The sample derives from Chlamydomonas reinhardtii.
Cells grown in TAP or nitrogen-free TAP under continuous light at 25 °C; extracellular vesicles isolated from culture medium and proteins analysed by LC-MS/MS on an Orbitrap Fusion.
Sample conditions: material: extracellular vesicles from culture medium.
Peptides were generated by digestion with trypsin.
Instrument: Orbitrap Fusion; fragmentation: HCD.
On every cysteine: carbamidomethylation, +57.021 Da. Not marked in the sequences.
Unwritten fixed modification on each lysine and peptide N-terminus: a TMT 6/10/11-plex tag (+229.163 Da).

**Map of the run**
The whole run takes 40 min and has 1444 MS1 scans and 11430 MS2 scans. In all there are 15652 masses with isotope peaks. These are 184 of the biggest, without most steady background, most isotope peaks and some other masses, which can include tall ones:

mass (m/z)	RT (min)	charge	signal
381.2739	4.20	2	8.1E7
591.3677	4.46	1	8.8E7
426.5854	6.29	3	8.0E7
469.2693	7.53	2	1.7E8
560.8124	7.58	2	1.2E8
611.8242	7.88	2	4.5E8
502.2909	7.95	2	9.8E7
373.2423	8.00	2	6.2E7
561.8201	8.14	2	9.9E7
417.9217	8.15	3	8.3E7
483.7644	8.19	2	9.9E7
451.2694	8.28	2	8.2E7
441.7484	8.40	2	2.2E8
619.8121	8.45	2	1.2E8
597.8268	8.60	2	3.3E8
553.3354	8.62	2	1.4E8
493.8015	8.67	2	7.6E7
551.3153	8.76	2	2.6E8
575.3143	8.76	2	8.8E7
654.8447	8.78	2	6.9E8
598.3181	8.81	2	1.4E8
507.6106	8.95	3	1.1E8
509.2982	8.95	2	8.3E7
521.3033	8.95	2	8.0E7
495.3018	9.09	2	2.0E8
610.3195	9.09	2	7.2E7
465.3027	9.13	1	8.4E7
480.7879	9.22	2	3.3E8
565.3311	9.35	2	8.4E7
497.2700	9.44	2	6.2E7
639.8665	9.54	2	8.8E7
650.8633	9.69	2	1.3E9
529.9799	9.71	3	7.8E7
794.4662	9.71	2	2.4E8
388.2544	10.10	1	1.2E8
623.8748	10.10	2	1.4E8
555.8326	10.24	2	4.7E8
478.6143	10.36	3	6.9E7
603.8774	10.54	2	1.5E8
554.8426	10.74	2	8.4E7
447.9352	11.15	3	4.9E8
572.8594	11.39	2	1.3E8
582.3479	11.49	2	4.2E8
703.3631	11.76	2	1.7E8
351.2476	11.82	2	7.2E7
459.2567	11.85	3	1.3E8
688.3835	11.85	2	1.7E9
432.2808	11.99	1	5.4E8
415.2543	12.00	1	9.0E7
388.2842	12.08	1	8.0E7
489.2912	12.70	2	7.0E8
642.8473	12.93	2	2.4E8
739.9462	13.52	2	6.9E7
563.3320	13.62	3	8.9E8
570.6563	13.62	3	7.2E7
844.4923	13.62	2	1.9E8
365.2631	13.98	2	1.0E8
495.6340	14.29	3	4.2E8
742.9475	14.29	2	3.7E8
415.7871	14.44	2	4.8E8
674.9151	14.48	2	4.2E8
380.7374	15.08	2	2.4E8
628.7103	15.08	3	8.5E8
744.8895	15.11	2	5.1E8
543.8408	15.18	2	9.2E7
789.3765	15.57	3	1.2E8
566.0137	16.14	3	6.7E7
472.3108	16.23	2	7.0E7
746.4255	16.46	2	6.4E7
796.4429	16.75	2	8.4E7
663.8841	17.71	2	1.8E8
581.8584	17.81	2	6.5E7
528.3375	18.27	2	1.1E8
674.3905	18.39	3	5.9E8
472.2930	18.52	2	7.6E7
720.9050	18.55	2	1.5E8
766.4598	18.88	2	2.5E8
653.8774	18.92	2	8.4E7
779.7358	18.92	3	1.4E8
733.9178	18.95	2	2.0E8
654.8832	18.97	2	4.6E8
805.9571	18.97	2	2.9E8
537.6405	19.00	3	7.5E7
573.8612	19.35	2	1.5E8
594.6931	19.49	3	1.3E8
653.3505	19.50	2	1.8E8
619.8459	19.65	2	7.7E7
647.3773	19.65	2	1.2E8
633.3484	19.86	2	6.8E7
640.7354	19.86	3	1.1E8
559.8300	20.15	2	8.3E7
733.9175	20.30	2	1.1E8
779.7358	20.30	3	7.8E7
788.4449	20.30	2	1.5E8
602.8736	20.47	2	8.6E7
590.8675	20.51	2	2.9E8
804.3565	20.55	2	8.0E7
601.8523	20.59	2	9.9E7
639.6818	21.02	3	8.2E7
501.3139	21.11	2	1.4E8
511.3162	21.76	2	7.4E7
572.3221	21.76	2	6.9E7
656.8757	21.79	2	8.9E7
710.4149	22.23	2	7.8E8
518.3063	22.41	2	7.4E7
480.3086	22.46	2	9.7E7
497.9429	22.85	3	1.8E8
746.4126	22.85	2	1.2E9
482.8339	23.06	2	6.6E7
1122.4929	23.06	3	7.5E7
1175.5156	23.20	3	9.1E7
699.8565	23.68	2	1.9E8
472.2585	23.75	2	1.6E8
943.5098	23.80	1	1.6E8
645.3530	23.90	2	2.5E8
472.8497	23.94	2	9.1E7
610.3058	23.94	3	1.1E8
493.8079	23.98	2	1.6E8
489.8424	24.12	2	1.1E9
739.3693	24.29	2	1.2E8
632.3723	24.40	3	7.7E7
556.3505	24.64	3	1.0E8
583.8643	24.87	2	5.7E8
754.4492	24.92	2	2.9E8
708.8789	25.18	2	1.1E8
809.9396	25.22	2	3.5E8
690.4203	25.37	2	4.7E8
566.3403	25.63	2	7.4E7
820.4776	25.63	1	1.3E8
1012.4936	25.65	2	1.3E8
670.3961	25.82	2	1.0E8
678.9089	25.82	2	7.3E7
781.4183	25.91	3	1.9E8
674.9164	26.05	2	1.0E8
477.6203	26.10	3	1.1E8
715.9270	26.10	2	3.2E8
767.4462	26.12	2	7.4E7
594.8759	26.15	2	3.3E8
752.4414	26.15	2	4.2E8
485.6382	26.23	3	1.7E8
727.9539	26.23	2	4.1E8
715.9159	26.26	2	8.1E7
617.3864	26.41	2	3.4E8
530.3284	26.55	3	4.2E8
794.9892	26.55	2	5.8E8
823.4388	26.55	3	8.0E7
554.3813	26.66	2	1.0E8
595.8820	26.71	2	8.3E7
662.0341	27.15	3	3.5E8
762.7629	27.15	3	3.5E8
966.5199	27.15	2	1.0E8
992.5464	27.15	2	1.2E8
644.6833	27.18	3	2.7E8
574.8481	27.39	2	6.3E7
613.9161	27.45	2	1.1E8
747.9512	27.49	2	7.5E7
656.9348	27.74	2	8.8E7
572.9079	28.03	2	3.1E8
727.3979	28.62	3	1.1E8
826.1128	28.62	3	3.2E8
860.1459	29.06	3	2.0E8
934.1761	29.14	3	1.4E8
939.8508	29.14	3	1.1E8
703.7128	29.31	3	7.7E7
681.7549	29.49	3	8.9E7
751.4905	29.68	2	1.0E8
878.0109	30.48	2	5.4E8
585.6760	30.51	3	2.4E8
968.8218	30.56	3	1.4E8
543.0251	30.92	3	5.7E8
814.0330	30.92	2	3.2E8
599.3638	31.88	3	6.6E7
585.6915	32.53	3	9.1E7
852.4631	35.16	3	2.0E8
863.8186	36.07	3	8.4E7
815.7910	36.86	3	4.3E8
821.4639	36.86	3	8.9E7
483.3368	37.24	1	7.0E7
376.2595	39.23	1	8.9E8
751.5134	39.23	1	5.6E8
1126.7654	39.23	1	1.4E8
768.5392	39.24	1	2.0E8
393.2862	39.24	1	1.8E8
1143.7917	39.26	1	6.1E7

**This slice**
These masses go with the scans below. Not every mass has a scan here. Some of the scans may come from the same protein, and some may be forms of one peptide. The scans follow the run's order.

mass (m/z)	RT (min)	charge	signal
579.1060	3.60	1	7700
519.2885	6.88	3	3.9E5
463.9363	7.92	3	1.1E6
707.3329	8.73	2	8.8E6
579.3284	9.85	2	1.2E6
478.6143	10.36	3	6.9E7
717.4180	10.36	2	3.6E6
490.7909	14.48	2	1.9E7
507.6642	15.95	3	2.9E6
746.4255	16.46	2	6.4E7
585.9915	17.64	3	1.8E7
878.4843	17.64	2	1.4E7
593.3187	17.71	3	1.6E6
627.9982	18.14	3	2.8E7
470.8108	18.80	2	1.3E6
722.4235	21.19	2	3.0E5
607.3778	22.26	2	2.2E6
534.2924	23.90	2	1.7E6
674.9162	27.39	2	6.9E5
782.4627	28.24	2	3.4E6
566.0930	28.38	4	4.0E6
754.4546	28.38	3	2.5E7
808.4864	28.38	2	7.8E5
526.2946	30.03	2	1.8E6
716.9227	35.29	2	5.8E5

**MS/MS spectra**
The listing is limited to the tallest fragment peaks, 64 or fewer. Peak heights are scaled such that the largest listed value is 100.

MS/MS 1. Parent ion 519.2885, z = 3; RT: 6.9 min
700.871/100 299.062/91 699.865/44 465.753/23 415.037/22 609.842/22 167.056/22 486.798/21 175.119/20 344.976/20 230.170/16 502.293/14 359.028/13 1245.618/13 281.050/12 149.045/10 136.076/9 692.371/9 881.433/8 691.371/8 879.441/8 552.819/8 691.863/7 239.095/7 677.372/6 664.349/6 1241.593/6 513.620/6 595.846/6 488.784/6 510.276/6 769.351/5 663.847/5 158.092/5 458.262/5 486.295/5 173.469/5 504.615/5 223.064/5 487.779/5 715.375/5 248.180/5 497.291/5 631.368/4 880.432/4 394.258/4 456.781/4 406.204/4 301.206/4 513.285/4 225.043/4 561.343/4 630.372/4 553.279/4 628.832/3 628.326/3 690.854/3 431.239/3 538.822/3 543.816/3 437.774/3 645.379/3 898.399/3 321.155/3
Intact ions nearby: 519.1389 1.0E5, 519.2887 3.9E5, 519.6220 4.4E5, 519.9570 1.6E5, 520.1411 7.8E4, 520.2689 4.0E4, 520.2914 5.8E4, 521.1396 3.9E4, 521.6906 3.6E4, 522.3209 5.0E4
Explained peaks:
y(1) +R	175.119
y(4) +TNY	553.279
y(6) +SE	769.351
y(7) +E	898.399
y(8)^2 +K	628.326
b(1) +A	301.206
b(3)^2 +KE	394.258
b(4)^2 +S	437.774
b(5)^2 +E	502.293
b(6)^2 +T	552.819
b(7)^2 +N	609.842
b(8)^2 +Y	691.371
y(1)-NH3	158.092
y(2)-NH3	321.155
b(6)-H2O^2	543.816
precursor-H2O^3	513.285
precursor-NH3^3	513.620
Y immonium	136.076
tag ion	230.170
y(8)^2 13C	628.832
Leading candidate: AKESETNYR
Probability correct: 99%
From: Intraflagellar transport protein 74 (IFT74, Q6RCE1)

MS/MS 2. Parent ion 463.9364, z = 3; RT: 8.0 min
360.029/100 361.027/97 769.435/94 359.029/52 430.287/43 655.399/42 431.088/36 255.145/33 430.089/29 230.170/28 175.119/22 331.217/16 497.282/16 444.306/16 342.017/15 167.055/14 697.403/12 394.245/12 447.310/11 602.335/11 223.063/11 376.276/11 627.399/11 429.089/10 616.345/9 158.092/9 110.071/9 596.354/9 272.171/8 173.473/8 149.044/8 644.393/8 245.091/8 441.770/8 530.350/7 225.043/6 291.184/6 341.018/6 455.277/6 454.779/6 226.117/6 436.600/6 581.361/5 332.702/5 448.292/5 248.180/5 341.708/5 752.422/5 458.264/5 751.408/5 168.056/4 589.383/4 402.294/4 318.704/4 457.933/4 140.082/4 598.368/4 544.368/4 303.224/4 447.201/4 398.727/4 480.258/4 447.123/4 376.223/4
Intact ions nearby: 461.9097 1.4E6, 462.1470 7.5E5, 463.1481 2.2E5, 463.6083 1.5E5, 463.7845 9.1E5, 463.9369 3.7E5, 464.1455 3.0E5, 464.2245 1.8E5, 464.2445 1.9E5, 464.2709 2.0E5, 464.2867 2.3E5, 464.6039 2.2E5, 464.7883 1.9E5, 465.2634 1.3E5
Explained peaks:
y(1) +K	376.276
y(2) +A	447.310
b(1) +T	331.217
b(2) +I	444.306
b(3) +H	581.361
b(3)^2	291.184
b(4)^2 +T	341.708
b(5)^2 +N	398.727
y(2)-NH3	430.287
y(3)-CH4SO	530.350
y(4)-CH4SO	644.393
b(4)-H2O^2	332.702
a(1)	303.224
precursor-H2O^3	457.933
precursor-NH3^3	458.264
H immonium	110.071
tag ion	230.170
Leading candidate: TIHTNM[Oxidation]AK
Probability correct: 90%
From: Large ribosomal subunit protein uL4 C-terminal domain-containing protein (CHLRE_09g397697v5, A8J0I0)

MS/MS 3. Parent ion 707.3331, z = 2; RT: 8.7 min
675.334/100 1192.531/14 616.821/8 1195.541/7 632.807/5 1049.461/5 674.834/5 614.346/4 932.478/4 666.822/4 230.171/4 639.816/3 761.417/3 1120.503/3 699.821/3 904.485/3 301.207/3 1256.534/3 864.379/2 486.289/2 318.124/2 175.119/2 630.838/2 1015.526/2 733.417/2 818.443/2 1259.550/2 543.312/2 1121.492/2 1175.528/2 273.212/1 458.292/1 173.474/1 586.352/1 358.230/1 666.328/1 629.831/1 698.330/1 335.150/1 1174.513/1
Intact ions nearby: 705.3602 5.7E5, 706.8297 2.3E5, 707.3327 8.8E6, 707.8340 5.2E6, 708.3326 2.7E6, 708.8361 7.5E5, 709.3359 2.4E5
Explained peaks:
y(1) +R	175.119
y(2) +C	335.150
b(1) +A	301.207
b(2) +G	358.230
b(3) +Q	486.289
b(4) +G	543.312
b(5) +A	614.346
b(6) +F	761.417
b(7) +G	818.443
b(8) +N	932.478
y(2)-NH3	318.124
y(8)-CH4SO	864.379
y(10)-CH4SO	1049.461
a(1)	273.212
a(3)	458.292
a(5)	586.352
a(6)	733.417
a(8)	904.485
precursor-CH4SO^2	675.334
precursor-H2O^2	698.330
tag ion	230.171
Leading candidate: AGQGAFGNM[Oxidation]CR
Probability correct: 90%
From: Large ribosomal subunit protein uL4 C-terminal domain-containing protein (CHLRE_09g397697v5, A8J0I0)

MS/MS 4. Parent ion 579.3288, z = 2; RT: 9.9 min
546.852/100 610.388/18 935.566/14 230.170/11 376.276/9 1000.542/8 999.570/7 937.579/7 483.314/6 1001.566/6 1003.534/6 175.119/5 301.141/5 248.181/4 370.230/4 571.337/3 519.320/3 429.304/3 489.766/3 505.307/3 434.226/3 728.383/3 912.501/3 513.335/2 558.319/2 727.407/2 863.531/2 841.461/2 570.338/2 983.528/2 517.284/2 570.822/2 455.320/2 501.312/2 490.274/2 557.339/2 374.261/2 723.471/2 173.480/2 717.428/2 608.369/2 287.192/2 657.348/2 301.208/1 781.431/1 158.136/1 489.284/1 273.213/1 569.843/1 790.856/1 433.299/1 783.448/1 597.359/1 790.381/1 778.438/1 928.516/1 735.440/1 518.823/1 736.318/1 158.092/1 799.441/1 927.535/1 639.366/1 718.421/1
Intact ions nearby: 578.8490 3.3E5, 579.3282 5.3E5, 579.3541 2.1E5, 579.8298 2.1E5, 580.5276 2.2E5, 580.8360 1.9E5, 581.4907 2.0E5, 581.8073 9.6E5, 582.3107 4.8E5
Explained peaks:
y(1) +R	175.119
y(5)	501.312
y(7) +PE	727.407
b(4)	657.348
b(5) +A	728.383
b(6) +L	841.461
b(7) +A	912.501
b(8) +A	983.528
y(1)-NH3	158.092
precursor-NH3^2	570.822
tag ion	230.170
Leading candidate: NSPEALAAR
Probability correct: 90%
From: Ubiquitin-like modifier-activating enzyme 5 (CHLRE_13g582350v5, A0A2K3D0H6)

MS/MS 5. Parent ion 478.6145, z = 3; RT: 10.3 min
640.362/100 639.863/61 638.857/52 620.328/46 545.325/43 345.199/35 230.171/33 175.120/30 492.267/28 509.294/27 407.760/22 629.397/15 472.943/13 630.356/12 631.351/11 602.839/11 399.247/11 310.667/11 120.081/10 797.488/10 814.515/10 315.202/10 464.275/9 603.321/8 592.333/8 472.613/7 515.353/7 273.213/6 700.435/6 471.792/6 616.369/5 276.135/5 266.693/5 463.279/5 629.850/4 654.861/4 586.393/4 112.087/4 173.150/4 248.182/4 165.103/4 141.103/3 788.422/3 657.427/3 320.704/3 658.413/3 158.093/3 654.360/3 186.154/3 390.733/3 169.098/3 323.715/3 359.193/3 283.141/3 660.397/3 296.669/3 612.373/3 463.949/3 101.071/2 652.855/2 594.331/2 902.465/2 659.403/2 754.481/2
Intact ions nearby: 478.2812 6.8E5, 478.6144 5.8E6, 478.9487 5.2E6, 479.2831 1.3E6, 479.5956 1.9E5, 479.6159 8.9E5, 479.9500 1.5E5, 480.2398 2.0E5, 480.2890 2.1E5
Explained peaks:
y(1) +R	175.120
y(2)^2 +K	266.693
y(3)^2 +N	323.715
y(5) +PA	814.515
y(5)^2	407.760
y(6)^2 +Q	471.792
y(7)^2 +F	545.325
b(1) +D	345.199
b(2) +F	492.267
b(3) +Q	620.328
b(5) +PA	788.422
b(6) +N	902.465
y(1)-NH3	158.093
y(2)-NH3	515.353
y(3)-NH3	629.397
y(3)-NH3^2	315.202
y(4)-NH3	700.435
y(5)-NH3	797.488
y(5)-NH3^2	399.247
y(6)-NH3^2	463.279
a(2)	464.275
a(3)	592.333
precursor-H2O^3	472.613
precursor-NH3^3	472.943
int PA-CO	141.103
int PA	169.098
int FQ	276.135
int PAN	283.141
Q immonium	101.071
R-NH3 immonium	112.087
F immonium	120.081
tag ion	230.171
Leading candidate: DFQPANKR
Probability correct: 99%
From: Ribulose bisphosphate carboxylase small subunit, chloroplastic 1 (RBCS1, P00873)

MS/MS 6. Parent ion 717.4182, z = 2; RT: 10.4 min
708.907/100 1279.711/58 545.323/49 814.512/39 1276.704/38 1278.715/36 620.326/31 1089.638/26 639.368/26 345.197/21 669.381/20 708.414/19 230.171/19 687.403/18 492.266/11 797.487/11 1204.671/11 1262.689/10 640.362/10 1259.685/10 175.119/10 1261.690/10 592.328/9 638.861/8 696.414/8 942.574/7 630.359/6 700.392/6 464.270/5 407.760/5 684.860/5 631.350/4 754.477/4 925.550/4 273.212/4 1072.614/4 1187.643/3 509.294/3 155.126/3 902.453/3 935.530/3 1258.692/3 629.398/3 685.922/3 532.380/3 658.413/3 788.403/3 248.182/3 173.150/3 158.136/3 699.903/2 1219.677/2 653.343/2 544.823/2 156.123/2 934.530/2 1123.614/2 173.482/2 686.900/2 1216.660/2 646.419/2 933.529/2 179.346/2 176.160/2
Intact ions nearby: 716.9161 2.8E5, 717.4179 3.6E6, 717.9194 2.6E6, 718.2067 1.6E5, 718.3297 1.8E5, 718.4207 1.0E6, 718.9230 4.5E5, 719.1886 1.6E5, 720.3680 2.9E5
The same neutral mass as scan 5, in a different charge state and at about the same time. The peaks in common include scan 5's b(1), b(2), b(3), b(6), y(1), y(5), y(5)^2 and y(7)^2.
Explained peaks:
y(1) +R	175.119
y(2) +K	532.380
y(3) +N	646.419
y(5) +PA	814.512
y(5)^2	407.760
y(6) +Q	942.574
y(7) +F	1089.638
y(7)^2	545.323
b(1) +D	345.197
b(2) +F	492.266
b(3) +Q	620.326
b(6) +PAN	902.453
b(7)^2 +K	630.359
y(3)-NH3	629.398
y(5)-NH3	797.487
y(6)-NH3	925.550
y(7)-NH3	1072.614
a(2)	464.270
a(3)	592.328
precursor-H2O^2	708.414
precursor-NH3^2	708.907
tag ion	230.171
Leading candidate: DFQPANKR
Probability correct: 99%
From: Ribulose bisphosphate carboxylase small subunit, chloroplastic 1 (RBCS1, P00873)

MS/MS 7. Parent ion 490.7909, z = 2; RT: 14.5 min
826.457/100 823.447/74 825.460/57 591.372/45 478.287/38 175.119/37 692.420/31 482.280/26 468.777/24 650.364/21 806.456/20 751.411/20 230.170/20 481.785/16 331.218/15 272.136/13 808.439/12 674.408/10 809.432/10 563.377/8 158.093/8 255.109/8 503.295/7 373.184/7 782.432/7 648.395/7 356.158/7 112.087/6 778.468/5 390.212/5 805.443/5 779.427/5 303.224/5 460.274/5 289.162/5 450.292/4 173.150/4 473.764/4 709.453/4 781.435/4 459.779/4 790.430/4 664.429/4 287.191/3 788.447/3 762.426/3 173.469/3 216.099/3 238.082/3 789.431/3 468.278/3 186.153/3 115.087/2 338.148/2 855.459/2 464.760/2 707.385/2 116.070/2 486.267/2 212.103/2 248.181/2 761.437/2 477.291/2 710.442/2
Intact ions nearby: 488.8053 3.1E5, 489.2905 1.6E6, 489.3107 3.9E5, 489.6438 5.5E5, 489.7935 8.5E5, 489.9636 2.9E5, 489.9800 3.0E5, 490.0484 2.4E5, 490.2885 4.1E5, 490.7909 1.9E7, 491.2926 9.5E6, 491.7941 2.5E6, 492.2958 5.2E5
Explained peaks:
y(1) +R	175.119
y(5)	503.295
y(6) +F	650.364
b(1) +T	331.218
b(2) +F	478.287
b(6)	806.456
y(1)-NH3	158.093
y(5)-NH3	486.267
b(2)-H2O	460.274
b(6)-H2O	788.447
a(1)	303.224
a(2)	450.292
a(6)	778.468
precursor-H2O^2	481.785
precursor-NH3^2	482.280
R-NH3 immonium	112.087
tag ion	230.170
Leading candidate: TFSAAVR
Probability correct: 35%
From: HNH nuclease domain-containing protein (CHLRE_11g467727v5, A0A2K3D7U7), if the peptide is right

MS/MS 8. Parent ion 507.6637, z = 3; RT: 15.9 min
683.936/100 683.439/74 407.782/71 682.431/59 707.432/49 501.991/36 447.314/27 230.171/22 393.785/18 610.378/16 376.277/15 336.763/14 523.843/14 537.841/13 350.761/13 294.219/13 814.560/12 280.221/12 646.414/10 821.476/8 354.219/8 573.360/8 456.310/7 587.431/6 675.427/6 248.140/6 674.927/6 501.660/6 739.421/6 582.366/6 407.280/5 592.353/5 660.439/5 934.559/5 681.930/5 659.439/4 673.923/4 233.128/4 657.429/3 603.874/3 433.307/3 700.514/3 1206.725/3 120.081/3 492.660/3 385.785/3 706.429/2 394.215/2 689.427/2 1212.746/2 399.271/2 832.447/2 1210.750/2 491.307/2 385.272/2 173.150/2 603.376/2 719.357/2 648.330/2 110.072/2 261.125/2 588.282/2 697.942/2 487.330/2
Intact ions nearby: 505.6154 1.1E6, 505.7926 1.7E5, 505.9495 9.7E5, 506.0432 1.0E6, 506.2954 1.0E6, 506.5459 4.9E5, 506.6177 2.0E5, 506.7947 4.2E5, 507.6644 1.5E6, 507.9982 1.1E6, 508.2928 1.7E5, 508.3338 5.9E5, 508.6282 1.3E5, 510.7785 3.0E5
Explained peaks:
y(1) +K	376.277
y(2) +A	447.314
y(3) +Y	610.378
y(4) +P	707.432
y(4)^2	354.219
y(5) +N	821.476
y(6) +L	934.559
b(1) +K	587.431
b(1)^2	294.219
b(2) +L	700.514
b(2)^2	350.761
b(3) +N	814.560
b(3)^2	407.782
b(4)^2 +P	456.310
b(5)^2 +Y	537.841
b(6)^2 +A	573.360
b(3)-NH3^2	399.271
precursor-H2O^3	501.660
precursor-NH3^3	501.991
int PY-CO	233.128
int PY	261.125
tag ion	230.171
Leading candidate: KLNPYAK
Probability correct: 99%
From: Large ribosomal subunit protein uL4 C-terminal domain-containing protein (CHLRE_09g397697v5, A8J0I0)

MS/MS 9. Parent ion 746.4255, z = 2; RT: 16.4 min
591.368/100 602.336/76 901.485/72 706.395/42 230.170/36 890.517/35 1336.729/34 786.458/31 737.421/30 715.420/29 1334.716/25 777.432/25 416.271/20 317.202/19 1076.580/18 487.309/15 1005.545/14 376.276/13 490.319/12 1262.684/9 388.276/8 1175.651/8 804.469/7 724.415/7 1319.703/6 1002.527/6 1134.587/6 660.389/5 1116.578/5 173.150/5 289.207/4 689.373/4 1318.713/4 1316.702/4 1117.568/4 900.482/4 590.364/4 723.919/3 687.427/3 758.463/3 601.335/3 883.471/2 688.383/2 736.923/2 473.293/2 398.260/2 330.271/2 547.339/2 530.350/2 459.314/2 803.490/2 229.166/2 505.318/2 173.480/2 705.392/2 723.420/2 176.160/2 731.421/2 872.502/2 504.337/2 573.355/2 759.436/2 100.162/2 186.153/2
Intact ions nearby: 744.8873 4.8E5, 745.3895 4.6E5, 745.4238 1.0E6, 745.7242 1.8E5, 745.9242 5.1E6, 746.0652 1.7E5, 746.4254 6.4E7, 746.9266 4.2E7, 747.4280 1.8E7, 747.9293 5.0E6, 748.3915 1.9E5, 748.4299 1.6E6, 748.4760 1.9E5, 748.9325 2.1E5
Explained peaks: -
Leading candidate: no confident match

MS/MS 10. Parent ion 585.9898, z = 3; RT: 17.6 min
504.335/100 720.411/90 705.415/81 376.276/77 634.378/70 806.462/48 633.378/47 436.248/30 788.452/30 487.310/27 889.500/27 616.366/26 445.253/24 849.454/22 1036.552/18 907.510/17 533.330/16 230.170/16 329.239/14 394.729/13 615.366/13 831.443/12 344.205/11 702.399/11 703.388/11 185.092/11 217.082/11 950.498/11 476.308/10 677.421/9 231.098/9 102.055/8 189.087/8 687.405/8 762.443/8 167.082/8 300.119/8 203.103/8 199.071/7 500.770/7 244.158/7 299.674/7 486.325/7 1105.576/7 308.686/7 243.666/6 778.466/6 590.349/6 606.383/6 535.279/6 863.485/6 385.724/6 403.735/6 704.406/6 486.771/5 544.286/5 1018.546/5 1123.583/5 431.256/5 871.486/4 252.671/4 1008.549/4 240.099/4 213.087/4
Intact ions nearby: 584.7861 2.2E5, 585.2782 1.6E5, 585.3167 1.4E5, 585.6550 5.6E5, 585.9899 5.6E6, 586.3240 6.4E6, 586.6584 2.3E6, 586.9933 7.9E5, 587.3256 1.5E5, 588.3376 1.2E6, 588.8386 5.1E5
Explained peaks:
y(1) +K	376.276
y(2) +Q	504.335
y(2)^2	252.671
y(3) +E	633.378
y(4) +S	720.411
y(5) +E	849.454
y(6) +T	950.498
b(1) +V	329.239
b(2) +F	476.308
b(3) +G	533.330
b(4) +T	634.378
b(5) +A	705.415
b(6) +T	806.462
b(7) +T	907.510
b(8) +E	1036.552
b(9) +S	1123.583
y(2)-H2O	486.325
y(2)-NH3	487.310
y(2)-NH3^2	244.158
y(3)-H2O	615.366
y(4)-H2O	702.399
y(4)-NH3	703.388
y(5)-H2O	831.443
b(4)-H2O	616.366
b(5)-H2O	687.405
b(6)-H2O	788.452
b(7)-H2O	889.500
b(8)-H2O	1018.546
b(9)-H2O	1105.576
a(4)	606.383
a(5)	677.421
a(6)	778.466
int TT-H2O	185.092
int ES-CO	189.087
int ES-H2O	199.071
int TT	203.103
int TE-H2O	213.087
int ES	217.082
int TE	231.098
E immonium	102.055
tag ion	230.170
Leading candidate: VFGTATTESEQK
Probability correct: 99%
From: Large ribosomal subunit protein uL4 C-terminal domain-containing protein (CHLRE_09g397697v5, A8J0I0)

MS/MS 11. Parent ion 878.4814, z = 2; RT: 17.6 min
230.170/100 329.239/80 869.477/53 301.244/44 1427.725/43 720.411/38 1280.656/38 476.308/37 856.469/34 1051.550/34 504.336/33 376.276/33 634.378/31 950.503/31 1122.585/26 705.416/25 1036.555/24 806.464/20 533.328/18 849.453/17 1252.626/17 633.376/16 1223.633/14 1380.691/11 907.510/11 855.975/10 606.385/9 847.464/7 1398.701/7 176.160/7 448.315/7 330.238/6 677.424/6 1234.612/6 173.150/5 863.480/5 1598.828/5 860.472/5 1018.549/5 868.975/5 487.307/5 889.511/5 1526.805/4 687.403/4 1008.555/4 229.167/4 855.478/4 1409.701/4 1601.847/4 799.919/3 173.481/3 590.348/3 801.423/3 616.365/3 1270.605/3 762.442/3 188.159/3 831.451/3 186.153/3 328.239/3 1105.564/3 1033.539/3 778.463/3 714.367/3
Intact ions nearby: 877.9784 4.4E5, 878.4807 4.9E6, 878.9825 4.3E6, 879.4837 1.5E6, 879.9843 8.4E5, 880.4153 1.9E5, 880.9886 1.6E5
Same neutral mass as scan 10, in a different charge state and at about the same time. Shared peaks include scan 10's b(7), b(8), y(1), y(2), y(3), y(4), y(5) and y(6).
Explained peaks:
y(1) +K	376.276
y(2) +Q	504.336
y(3) +E	633.376
y(4) +S	720.411
y(5) +E	849.453
y(6) +T	950.503
y(7) +T	1051.550
y(8) +A	1122.585
y(9) +T	1223.633
y(10) +G	1280.656
y(11) +F	1427.725
y(11)^2	714.367
b(1) +V	329.239
b(2) +F	476.308
b(3) +G	533.328
b(4) +T	634.378
b(5) +A	705.416
b(6) +T	806.464
b(7) +T	907.510
b(8) +E	1036.555
b(10) +SE	1252.626
b(11) +Q	1380.691
y(2)-NH3	487.307
y(5)-H2O	831.451
y(7)-H2O	1033.539
b(4)-H2O	616.365
b(5)-H2O	687.403
b(8)-H2O	1018.549
b(10)-H2O	1234.612
a(1)	301.244
a(2)	448.315
a(4)	606.385
a(5)	677.424
a(6)	778.463
a(8)	1008.555
precursor-H2O^2	869.477
tag ion	230.170
Leading candidate: VFGTATTESEQK
Probability correct: 99%
From: Large ribosomal subunit protein uL4 C-terminal domain-containing protein (CHLRE_09g397697v5, A8J0I0)

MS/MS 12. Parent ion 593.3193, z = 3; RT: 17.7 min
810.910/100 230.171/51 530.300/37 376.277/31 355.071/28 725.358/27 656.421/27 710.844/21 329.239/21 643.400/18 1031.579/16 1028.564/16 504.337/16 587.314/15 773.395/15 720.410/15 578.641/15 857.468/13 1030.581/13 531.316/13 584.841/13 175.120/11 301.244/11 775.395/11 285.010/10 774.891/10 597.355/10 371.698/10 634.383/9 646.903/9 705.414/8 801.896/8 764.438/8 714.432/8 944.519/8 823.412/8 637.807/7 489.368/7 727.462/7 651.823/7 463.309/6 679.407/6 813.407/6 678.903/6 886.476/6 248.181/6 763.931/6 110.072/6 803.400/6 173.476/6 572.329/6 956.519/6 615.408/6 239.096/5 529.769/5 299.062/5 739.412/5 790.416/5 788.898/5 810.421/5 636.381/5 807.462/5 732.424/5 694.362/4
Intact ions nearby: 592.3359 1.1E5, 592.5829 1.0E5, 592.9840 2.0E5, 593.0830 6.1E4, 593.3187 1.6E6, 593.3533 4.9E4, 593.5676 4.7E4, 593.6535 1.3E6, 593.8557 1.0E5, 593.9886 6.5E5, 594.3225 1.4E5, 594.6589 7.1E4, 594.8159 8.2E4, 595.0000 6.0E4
Relative to scan 11, the neutral mass is about 21.99 Da heavier. Shared peaks include that scan's b(1), b(4), b(5), y(1), y(2) and y(4). Moved by the same mass, divided by the ion's charge: that scan's y(11)^2 to 725.358.
Explained peaks:
y(1) +K	376.277
y(2) +Q	504.337
y(4) +SE	720.410
y(10)^2	651.823
y(11)^2 +F	725.358
b(1) +V	329.239
b(4) +FGT	634.383
b(5) +A	705.414
a(1)	301.244
precursor-H2O^3	587.314
tag ion	230.171
Leading candidate: VFGTATTESEQK, carrying a sodium ion in place of a proton (+21.982 Da) at an undetermined site
Probability correct: 90%
From: Large ribosomal subunit protein uL4 C-terminal domain-containing protein (CHLRE_09g397697v5, A8J0I0)

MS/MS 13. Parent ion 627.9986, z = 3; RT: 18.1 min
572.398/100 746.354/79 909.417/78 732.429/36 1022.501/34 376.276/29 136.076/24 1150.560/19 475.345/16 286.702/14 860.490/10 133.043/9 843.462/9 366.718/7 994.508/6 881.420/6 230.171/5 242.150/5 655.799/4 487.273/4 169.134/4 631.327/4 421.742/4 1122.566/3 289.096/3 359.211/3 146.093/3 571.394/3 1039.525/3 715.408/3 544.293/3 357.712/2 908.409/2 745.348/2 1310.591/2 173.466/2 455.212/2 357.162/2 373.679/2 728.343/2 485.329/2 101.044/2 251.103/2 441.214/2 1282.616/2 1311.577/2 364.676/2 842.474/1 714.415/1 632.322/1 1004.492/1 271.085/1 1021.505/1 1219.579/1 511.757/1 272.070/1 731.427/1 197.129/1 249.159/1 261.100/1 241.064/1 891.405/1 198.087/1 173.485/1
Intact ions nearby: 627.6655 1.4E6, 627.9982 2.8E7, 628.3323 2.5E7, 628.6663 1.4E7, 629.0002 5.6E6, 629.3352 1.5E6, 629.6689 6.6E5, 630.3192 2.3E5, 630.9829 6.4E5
Explained peaks: -
Leading candidate: no peptide assigned

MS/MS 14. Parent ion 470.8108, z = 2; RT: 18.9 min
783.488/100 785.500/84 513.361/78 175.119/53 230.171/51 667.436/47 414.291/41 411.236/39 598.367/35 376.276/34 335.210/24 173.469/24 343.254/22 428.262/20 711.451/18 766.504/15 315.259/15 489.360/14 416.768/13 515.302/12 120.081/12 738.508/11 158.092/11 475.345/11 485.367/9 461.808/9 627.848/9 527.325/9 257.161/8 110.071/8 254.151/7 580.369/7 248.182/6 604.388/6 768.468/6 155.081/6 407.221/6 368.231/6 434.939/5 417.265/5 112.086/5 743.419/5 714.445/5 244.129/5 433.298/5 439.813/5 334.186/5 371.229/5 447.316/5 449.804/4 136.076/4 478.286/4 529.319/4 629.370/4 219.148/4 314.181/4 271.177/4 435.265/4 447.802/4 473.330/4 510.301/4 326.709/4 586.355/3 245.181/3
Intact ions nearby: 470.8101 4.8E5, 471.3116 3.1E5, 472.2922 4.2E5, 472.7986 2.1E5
Explained peaks:
y(1) +R	175.119
y(4) +PGV	428.262
y(5) +V	527.325
y(6) +A	598.367
b(1) +L	343.254
b(2) +A	414.291
b(3) +V	513.361
b(5) +PG	667.436
b(6) +V	766.504
y(1)-NH3	158.092
y(2)-NH3	257.161
y(3)-NH3	314.181
y(4)-NH3	411.236
y(5)-NH3	510.301
a(1)	315.259
a(3)	485.367
a(6)	738.508
precursor-H2O^2	461.808
int PG	155.081
int VPG	254.151
R-NH3 immonium	112.086
tag ion	230.171
Leading candidate: LAVPGVR
Probability correct: 70%
From: SBP-type domain-containing protein (CHLRE_04g212700v5, A0A2K3DTY3), if the peptide is right

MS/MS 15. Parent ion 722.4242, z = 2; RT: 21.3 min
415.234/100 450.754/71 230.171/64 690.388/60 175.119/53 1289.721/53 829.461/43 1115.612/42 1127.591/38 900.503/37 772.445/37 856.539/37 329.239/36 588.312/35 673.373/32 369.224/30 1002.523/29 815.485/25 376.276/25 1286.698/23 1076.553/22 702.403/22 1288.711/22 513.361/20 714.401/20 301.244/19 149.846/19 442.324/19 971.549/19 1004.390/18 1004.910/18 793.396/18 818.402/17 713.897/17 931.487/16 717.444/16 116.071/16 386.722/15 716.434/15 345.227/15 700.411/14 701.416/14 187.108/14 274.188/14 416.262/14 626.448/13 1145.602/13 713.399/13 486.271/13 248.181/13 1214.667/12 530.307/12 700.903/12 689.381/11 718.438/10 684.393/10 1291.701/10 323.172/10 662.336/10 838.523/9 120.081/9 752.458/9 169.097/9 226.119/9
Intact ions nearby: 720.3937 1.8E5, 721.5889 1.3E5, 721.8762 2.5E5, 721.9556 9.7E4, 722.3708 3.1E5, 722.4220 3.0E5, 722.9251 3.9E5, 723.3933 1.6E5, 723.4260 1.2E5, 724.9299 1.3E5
Explained peaks:
y(1) +R	175.119
y(5)	588.312
y(7) +TE	818.402
y(8) +L	931.487
y(9) +A	1002.523
y(10) +L	1115.612
b(1) +V	329.239
b(2) +L	442.324
b(3) +A	513.361
b(4) +L	626.448
b(6) +TE	856.539
b(6)-H2O	838.523
a(1)	301.244
tag ion	230.171
Leading candidate: VLALTEPQTSR
Probability correct: 99%
From: Inositol-1-monophosphatase (CHLRE_02g085900v5, A8I8K4)

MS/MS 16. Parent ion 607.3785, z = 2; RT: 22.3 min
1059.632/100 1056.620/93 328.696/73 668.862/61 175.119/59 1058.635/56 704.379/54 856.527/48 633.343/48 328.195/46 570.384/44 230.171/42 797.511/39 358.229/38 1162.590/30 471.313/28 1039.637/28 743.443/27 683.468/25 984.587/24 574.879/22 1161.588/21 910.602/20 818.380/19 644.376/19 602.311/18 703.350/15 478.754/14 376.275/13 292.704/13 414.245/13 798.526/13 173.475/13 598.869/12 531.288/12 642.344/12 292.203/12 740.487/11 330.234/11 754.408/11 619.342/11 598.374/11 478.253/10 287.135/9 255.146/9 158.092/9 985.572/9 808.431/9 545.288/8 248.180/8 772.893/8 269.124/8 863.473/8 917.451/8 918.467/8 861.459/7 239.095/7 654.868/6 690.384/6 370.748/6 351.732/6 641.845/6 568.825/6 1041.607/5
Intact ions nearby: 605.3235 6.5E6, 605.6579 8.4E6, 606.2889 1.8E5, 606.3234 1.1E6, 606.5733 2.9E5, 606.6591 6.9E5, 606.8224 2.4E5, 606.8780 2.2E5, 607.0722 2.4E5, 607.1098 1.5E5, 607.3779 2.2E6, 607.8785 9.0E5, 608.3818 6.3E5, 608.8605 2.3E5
Explained peaks:
y(1) +R	175.119
y(5)	531.288
y(6) +I	644.376
y(7) +V	743.443
y(8) +L	856.527
b(1) +Q	358.229
b(2) +L	471.313
b(3) +V	570.384
b(4) +I	683.468
b(5) +G	740.487
b(6) +G	797.511
b(7) +L	910.602
b(8) +E	1039.637
y(1)-NH3	158.092
y(2)-NH3	287.135
a(1)	330.234
precursor-H2O^2	598.374
precursor-NH3^2	598.869
tag ion	230.171
Leading candidate: QLVIGGLER
Probability correct: 99%
From: Lysine--tRNA ligase (CHLRE_03g160500v5, A8J7C8)

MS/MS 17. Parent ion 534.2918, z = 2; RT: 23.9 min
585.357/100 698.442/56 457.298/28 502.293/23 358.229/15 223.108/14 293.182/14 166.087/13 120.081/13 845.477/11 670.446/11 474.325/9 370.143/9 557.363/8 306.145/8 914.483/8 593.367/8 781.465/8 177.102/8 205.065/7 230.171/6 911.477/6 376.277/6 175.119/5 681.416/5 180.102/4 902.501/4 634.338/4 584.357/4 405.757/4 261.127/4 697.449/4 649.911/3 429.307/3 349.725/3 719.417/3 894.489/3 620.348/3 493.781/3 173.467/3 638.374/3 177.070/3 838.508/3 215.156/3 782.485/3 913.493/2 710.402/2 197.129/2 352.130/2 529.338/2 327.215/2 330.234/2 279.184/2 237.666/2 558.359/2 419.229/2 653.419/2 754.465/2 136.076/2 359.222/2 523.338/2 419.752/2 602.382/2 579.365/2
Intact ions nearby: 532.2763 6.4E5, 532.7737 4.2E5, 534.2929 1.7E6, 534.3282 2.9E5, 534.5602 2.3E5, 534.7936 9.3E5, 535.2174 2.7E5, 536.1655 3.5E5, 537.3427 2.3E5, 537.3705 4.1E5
Explained peaks:
y(1) +F	166.087
y(2) +G	223.108
y(3) +M[Oxidation]	370.143
b(1) +Q	358.229
b(2) +V	457.298
b(3) +Q	585.357
b(4) +I	698.442
b(5) +M[Oxidation]	845.477
b(6) +G	902.501
y(3)-CH4SO	306.145
y(3)-H2O	352.130
y(4)-CH4SO	419.229
b(4)-NH3	681.416
a(1)	330.234
a(2)	429.307
a(3)	557.363
a(4)	670.446
precursor-CH4SO^2	502.293
int M[Oxidation]G-CO	177.070
int M[Oxidation]G	205.065
int IM[Oxidation]	261.127
F immonium	120.081
tag ion	230.171
Leading candidate: QVQIM[Oxidation]GF
Probability correct: 99%
From: Ribulose bisphosphate carboxylase small subunit, chloroplastic 1 (RBCS1, P00873) (or a close relative)

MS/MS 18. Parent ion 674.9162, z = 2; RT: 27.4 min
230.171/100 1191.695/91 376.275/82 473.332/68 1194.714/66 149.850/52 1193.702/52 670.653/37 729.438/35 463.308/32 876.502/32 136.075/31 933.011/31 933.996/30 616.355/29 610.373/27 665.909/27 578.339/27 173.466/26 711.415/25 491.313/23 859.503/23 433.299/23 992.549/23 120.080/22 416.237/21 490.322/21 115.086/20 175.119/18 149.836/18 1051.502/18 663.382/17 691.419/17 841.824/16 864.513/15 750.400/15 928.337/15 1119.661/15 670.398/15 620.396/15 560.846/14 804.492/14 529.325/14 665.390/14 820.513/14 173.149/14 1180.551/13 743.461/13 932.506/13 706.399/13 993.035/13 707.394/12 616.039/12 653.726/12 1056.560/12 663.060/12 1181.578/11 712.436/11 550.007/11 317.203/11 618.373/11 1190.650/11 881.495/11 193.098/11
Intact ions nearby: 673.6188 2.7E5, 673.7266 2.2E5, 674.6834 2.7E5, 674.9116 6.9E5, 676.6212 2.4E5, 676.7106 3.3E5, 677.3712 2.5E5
Explained peaks:
y(1) +K	376.275
y(2) +P	473.332
y(3) +F	620.396
y(5) +SI	820.513
b(2) +GE	416.237
b(3) +L	529.325
b(4) +S	616.355
b(5) +I	729.438
b(6) +F	876.502
b(5)-H2O	711.415
precursor-H2O^2	665.909
F immonium	120.080
tag ion	230.171
Leading candidate: GELSIFPK
Probability correct: 98%
From: Lysine--tRNA ligase (CHLRE_03g160500v5, A8J7C8)

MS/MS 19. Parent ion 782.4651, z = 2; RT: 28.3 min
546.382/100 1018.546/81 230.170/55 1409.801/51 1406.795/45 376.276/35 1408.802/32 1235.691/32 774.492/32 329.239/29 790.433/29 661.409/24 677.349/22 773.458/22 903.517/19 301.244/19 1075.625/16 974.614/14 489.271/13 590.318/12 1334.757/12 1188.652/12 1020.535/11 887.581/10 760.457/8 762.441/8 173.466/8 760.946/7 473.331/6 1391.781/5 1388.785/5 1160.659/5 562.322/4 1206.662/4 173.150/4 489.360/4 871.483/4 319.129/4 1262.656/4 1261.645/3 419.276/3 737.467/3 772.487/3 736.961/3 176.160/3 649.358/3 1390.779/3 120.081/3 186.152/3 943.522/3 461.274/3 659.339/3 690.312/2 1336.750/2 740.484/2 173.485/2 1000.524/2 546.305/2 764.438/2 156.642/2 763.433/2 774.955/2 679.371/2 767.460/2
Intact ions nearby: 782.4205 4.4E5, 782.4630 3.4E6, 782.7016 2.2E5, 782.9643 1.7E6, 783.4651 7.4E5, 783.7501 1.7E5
Explained peaks:
y(1) +K	376.276
y(2) +L	489.360
y(3) +G	546.382
y(4) +D	661.409
y(5) +I	774.492
y(6) +I	887.581
y(7) +S	974.614
y(9) +CT	1235.691
b(1) +V	329.239
b(2) +C	489.271
b(3) +T	590.318
b(4) +S	677.349
b(5) +I	790.433
b(6) +I	903.517
b(7) +D	1018.546
b(9) +GL	1188.652
b(4)-H2O	659.339
b(7)-H2O	1000.524
a(1)	301.244
a(2)	461.274
a(3)	562.322
a(4)	649.358
a(5)	762.441
a(9)	1160.659
precursor-H2O^2	773.458
tag ion	230.170
Leading candidate: VCTSIIDGLK
Probability correct: 99%
From: Uncharacterized protein (CHLRE_06g260950v5, A0A2K3DMQ6)

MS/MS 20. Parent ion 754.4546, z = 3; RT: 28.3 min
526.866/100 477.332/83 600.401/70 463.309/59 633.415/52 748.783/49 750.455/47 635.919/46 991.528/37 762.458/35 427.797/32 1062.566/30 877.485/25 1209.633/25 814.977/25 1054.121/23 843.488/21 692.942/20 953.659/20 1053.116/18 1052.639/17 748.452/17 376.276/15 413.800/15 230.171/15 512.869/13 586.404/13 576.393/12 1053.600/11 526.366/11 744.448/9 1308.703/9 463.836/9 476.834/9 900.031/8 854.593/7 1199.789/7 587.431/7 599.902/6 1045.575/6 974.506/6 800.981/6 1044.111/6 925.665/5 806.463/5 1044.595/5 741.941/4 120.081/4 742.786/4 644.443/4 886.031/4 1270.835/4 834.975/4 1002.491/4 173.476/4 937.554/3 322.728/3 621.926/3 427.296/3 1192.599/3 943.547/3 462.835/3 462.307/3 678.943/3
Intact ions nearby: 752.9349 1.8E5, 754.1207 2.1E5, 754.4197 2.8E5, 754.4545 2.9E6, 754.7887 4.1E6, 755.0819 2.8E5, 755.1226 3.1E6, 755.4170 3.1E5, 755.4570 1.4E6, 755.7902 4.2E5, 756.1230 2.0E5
Explained peaks:
y(1) +K	376.276
y(2) +S	463.309
y(3) +I	576.393
y(4) +G	633.415
y(5) +E	762.458
y(6) +D	877.485
y(7) +N	991.528
y(8) +A	1062.566
y(9) +F	1209.633
y(10) +V	1308.703
b(1) +K	587.431
b(2)^2 +G	322.728
b(4) +PL	854.593
b(4)^2	427.797
b(5) +V	953.659
b(5)^2	477.332
b(6)^2 +V	526.866
b(7) +F	1199.789
b(7)^2	600.401
b(8) +A	1270.835
b(8)^2	635.919
b(9)^2 +N	692.942
b(10)^2 +D	750.455
b(11)^2 +E	814.977
b(12)^2 +G	843.488
b(13)^2 +I	900.031
b(14)^2 +S	943.547
y(5)-H2O	744.448
y(7)-NH3	974.506
y(9)-NH3	1192.599
b(10)-NH3^2	741.941
b(11)-NH3^2	806.463
b(12)-NH3^2	834.975
a(5)	925.665
precursor-H2O^3	748.452
precursor-NH3^3	748.783
F immonium	120.081
tag ion	230.171
Leading candidate: KGPLVVFANDEGISK
Probability correct: 99%
From: Large ribosomal subunit protein uL4 C-terminal domain-containing protein (CHLRE_09g397697v5, A8J0I0)

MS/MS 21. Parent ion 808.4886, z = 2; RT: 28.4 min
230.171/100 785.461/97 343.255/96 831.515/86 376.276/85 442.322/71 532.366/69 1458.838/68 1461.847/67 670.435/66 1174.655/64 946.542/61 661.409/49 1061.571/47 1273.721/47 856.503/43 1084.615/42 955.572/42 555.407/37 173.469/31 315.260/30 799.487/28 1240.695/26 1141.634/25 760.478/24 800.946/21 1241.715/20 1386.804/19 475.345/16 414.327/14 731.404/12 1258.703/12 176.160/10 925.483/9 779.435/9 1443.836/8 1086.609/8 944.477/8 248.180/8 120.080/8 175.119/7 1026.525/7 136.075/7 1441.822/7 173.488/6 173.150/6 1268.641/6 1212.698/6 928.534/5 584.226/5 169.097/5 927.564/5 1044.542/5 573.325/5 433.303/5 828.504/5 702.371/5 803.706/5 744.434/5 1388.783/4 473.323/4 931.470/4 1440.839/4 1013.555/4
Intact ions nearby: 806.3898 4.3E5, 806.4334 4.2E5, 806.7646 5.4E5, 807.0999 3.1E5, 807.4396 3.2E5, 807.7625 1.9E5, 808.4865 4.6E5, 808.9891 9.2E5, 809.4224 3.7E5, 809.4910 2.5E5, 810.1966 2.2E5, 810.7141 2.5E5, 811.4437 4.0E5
Explained peaks:
y(1) +K	376.276
y(2) +V	475.345
y(3) +G	532.366
y(4) +E	661.409
y(5) +V	760.478
y(6) +A	831.515
y(7) +D	946.542
y(8) +D	1061.571
y(9) +L	1174.655
y(10) +V	1273.721
b(1) +L	343.255
b(2) +V	442.322
b(3) +L	555.407
b(4) +D	670.435
b(5) +D	785.461
b(6) +A	856.503
b(7) +V	955.572
b(8) +E	1084.615
b(9) +G	1141.634
b(10) +V	1240.695
y(7)-H2O	928.534
y(8)-NH3	1044.542
a(1)	315.260
a(2)	414.327
a(6)	828.504
a(10)	1212.698
precursor-H2O^2	799.487
tag ion	230.171
Leading candidate: LVLDDAVEGVK
Probability correct: 99%
From: Large ribosomal subunit protein uL4 C-terminal domain-containing protein (CHLRE_09g397697v5, A8J0I0)

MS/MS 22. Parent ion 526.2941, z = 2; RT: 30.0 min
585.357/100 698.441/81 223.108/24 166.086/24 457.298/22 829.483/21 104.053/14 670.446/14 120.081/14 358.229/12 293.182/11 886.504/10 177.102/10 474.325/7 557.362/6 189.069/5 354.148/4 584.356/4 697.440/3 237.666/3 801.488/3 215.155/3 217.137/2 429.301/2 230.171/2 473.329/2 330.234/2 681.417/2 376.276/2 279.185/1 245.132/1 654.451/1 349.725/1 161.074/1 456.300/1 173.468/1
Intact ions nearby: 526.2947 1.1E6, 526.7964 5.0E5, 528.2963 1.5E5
Relative to scan 17, this peptide measures about 16.00 Da lighter. Recurring here: that scan's b(1), b(2), b(3), b(4), y(1) and y(2). Moved by the same mass: scan 17's b(5) to 829.483, b(6) to 886.504, y(3) to 354.148.
Explained peaks:
y(1) +F	166.086
y(2) +G	223.108
y(3) +M	354.148
b(1) +Q	358.229
b(2) +V	457.298
b(3) +Q	585.357
b(4) +I	698.441
b(5) +M	829.483
b(6) +G	886.504
b(4)-NH3	681.417
a(1)	330.234
a(2)	429.301
a(3)	557.362
a(4)	670.446
a(5)	801.488
int MG-CO	161.074
int MG	189.069
int IM-CO	217.137
int IM	245.132
M immonium	104.053
F immonium	120.081
tag ion	230.171
Leading candidate: QVQIMGF
Probability correct: 99%
From: Ribulose bisphosphate carboxylase small subunit, chloroplastic 1 (RBCS1, P00873) (or a close relative)

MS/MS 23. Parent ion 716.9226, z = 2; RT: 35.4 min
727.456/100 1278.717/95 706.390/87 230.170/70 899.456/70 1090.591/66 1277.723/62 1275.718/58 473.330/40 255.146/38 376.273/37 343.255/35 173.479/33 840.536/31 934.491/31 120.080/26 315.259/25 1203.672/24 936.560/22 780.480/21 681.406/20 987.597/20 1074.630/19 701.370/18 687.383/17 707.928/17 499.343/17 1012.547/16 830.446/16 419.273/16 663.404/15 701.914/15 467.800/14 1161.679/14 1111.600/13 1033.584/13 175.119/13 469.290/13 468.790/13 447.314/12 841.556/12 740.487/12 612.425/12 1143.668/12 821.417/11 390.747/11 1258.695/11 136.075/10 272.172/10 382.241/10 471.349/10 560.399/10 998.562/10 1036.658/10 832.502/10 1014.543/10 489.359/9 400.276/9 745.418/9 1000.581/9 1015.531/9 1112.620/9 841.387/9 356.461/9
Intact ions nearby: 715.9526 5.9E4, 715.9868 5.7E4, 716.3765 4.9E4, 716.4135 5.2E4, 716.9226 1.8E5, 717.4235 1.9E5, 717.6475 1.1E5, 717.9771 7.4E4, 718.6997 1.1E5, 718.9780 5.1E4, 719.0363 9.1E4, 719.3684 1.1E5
Explained peaks:
y(1) +R	175.119
y(2) +P	272.172
y(6)	706.390
y(7) +D	821.417
y(8) +L	934.491
y(9) +V	1033.584
y(10) +G	1090.591
b(1) +L	343.255
b(2) +G	400.276
b(3) +V	499.343
b(4) +L	612.425
b(5) +D	727.456
b(6) +L	840.536
b(7) +F	987.597
b(8) +S	1074.630
b(9) +S	1161.679
y(2)-NH3	255.146
b(9)-H2O	1143.668
a(1)	315.259
a(3)	471.349
precursor-H2O^2	707.928
F immonium	120.080
tag ion	230.170
Leading candidate: LGVLDLFSSPR
Probability correct: 99%
From: Halo-acid dehalogenase-like hydrolase (HDH1, Q4KX33)

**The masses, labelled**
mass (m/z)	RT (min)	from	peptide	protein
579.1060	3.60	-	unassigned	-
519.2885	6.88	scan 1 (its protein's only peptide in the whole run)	AKESETNYR	IFT74 (rests on one peptide)
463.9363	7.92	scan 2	TIHTNM[Oxidation]AK	Large ribosomal subunit protein uL4 C-terminal domain-containing protein (A8J0I0)
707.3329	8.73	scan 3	AGQGAFGNM[Oxidation]CR	Large ribosomal subunit protein uL4 C-terminal domain-containing protein (A8J0I0)
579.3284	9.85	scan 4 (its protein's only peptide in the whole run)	NSPEALAAR	Ubiquitin-like modifier-activating enzyme 5 (A0A2K3D0H6) (rests on one peptide)
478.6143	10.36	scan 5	DFQPANKR	RBCS1
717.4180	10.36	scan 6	DFQPANKR	RBCS1
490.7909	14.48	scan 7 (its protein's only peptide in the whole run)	TFSAAVR (only a guess)	HNH nuclease domain-containing protein (A0A2K3D7U7), if the peptide is right (rests on one peptide)
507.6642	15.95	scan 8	KLNPYAK	Large ribosomal subunit protein uL4 C-terminal domain-containing protein (A8J0I0)
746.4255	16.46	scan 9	unassigned	-
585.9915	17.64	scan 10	VFGTATTESEQK	Large ribosomal subunit protein uL4 C-terminal domain-containing protein (A8J0I0)
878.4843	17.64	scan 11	VFGTATTESEQK	Large ribosomal subunit protein uL4 C-terminal domain-containing protein (A8J0I0)
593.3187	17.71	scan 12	VFGTATTESEQK and a sodium ion in place of a proton (+21.982 Da), position not fixed by the fragments	Large ribosomal subunit protein uL4 C-terminal domain-containing protein (A8J0I0)
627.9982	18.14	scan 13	unassigned	-
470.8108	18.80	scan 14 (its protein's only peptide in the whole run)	LAVPGVR (uncertain)	SBP-type domain-containing protein (A0A2K3DTY3), if the peptide is right (rests on one peptide)
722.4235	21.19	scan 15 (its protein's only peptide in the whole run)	VLALTEPQTSR	Inositol-1-monophosphatase (A8I8K4) (rests on one peptide)
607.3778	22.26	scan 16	QLVIGGLER	Lysine--tRNA ligase (A8J7C8)
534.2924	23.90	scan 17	QVQIM[Oxidation]GF	RBCS1 (or a close relative)
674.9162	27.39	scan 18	GELSIFPK	Lysine--tRNA ligase (A8J7C8)
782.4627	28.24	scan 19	VCTSIIDGLK	Uncharacterized protein (A0A2K3DMQ6)
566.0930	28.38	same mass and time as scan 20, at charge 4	KGPLVVFANDEGISK	Large ribosomal subunit protein uL4 C-terminal domain-containing protein (A8J0I0)
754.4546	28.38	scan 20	KGPLVVFANDEGISK	Large ribosomal subunit protein uL4 C-terminal domain-containing protein (A8J0I0)
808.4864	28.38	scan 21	LVLDDAVEGVK	Large ribosomal subunit protein uL4 C-terminal domain-containing protein (A8J0I0)
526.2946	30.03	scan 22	QVQIMGF	RBCS1 (or a close relative)
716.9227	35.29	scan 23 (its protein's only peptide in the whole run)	LGVLDLFSSPR	HDH1 (rests on one peptide)

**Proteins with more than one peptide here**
- Scans 2, 3, 8, 10, 11, 12, 20 and 21: 6 peptides of Large ribosomal subunit protein uL4 C-terminal domain-containing protein (CHLRE_09g397697v5, A8J0I0). These scans cover residues 39-46, 87-97, 152-162, 205-219, 263-274 and 328-334 of its 410 residues.
- Scans 5, 6, 17 and 22: 2 peptides of Ribulose bisphosphate carboxylase small subunit, chloroplastic 1 (RBCS1, P00873). These scans cover residues 160-166 and 176-183 of its 185 residues. 1 of the peptides could also come from a close relative.
- Scans 16 and 18: 2 peptides of Lysine--tRNA ligase (CHLRE_03g160500v5, A8J7C8). These scans cover residues 202-209 and 314-322 of its 591 residues.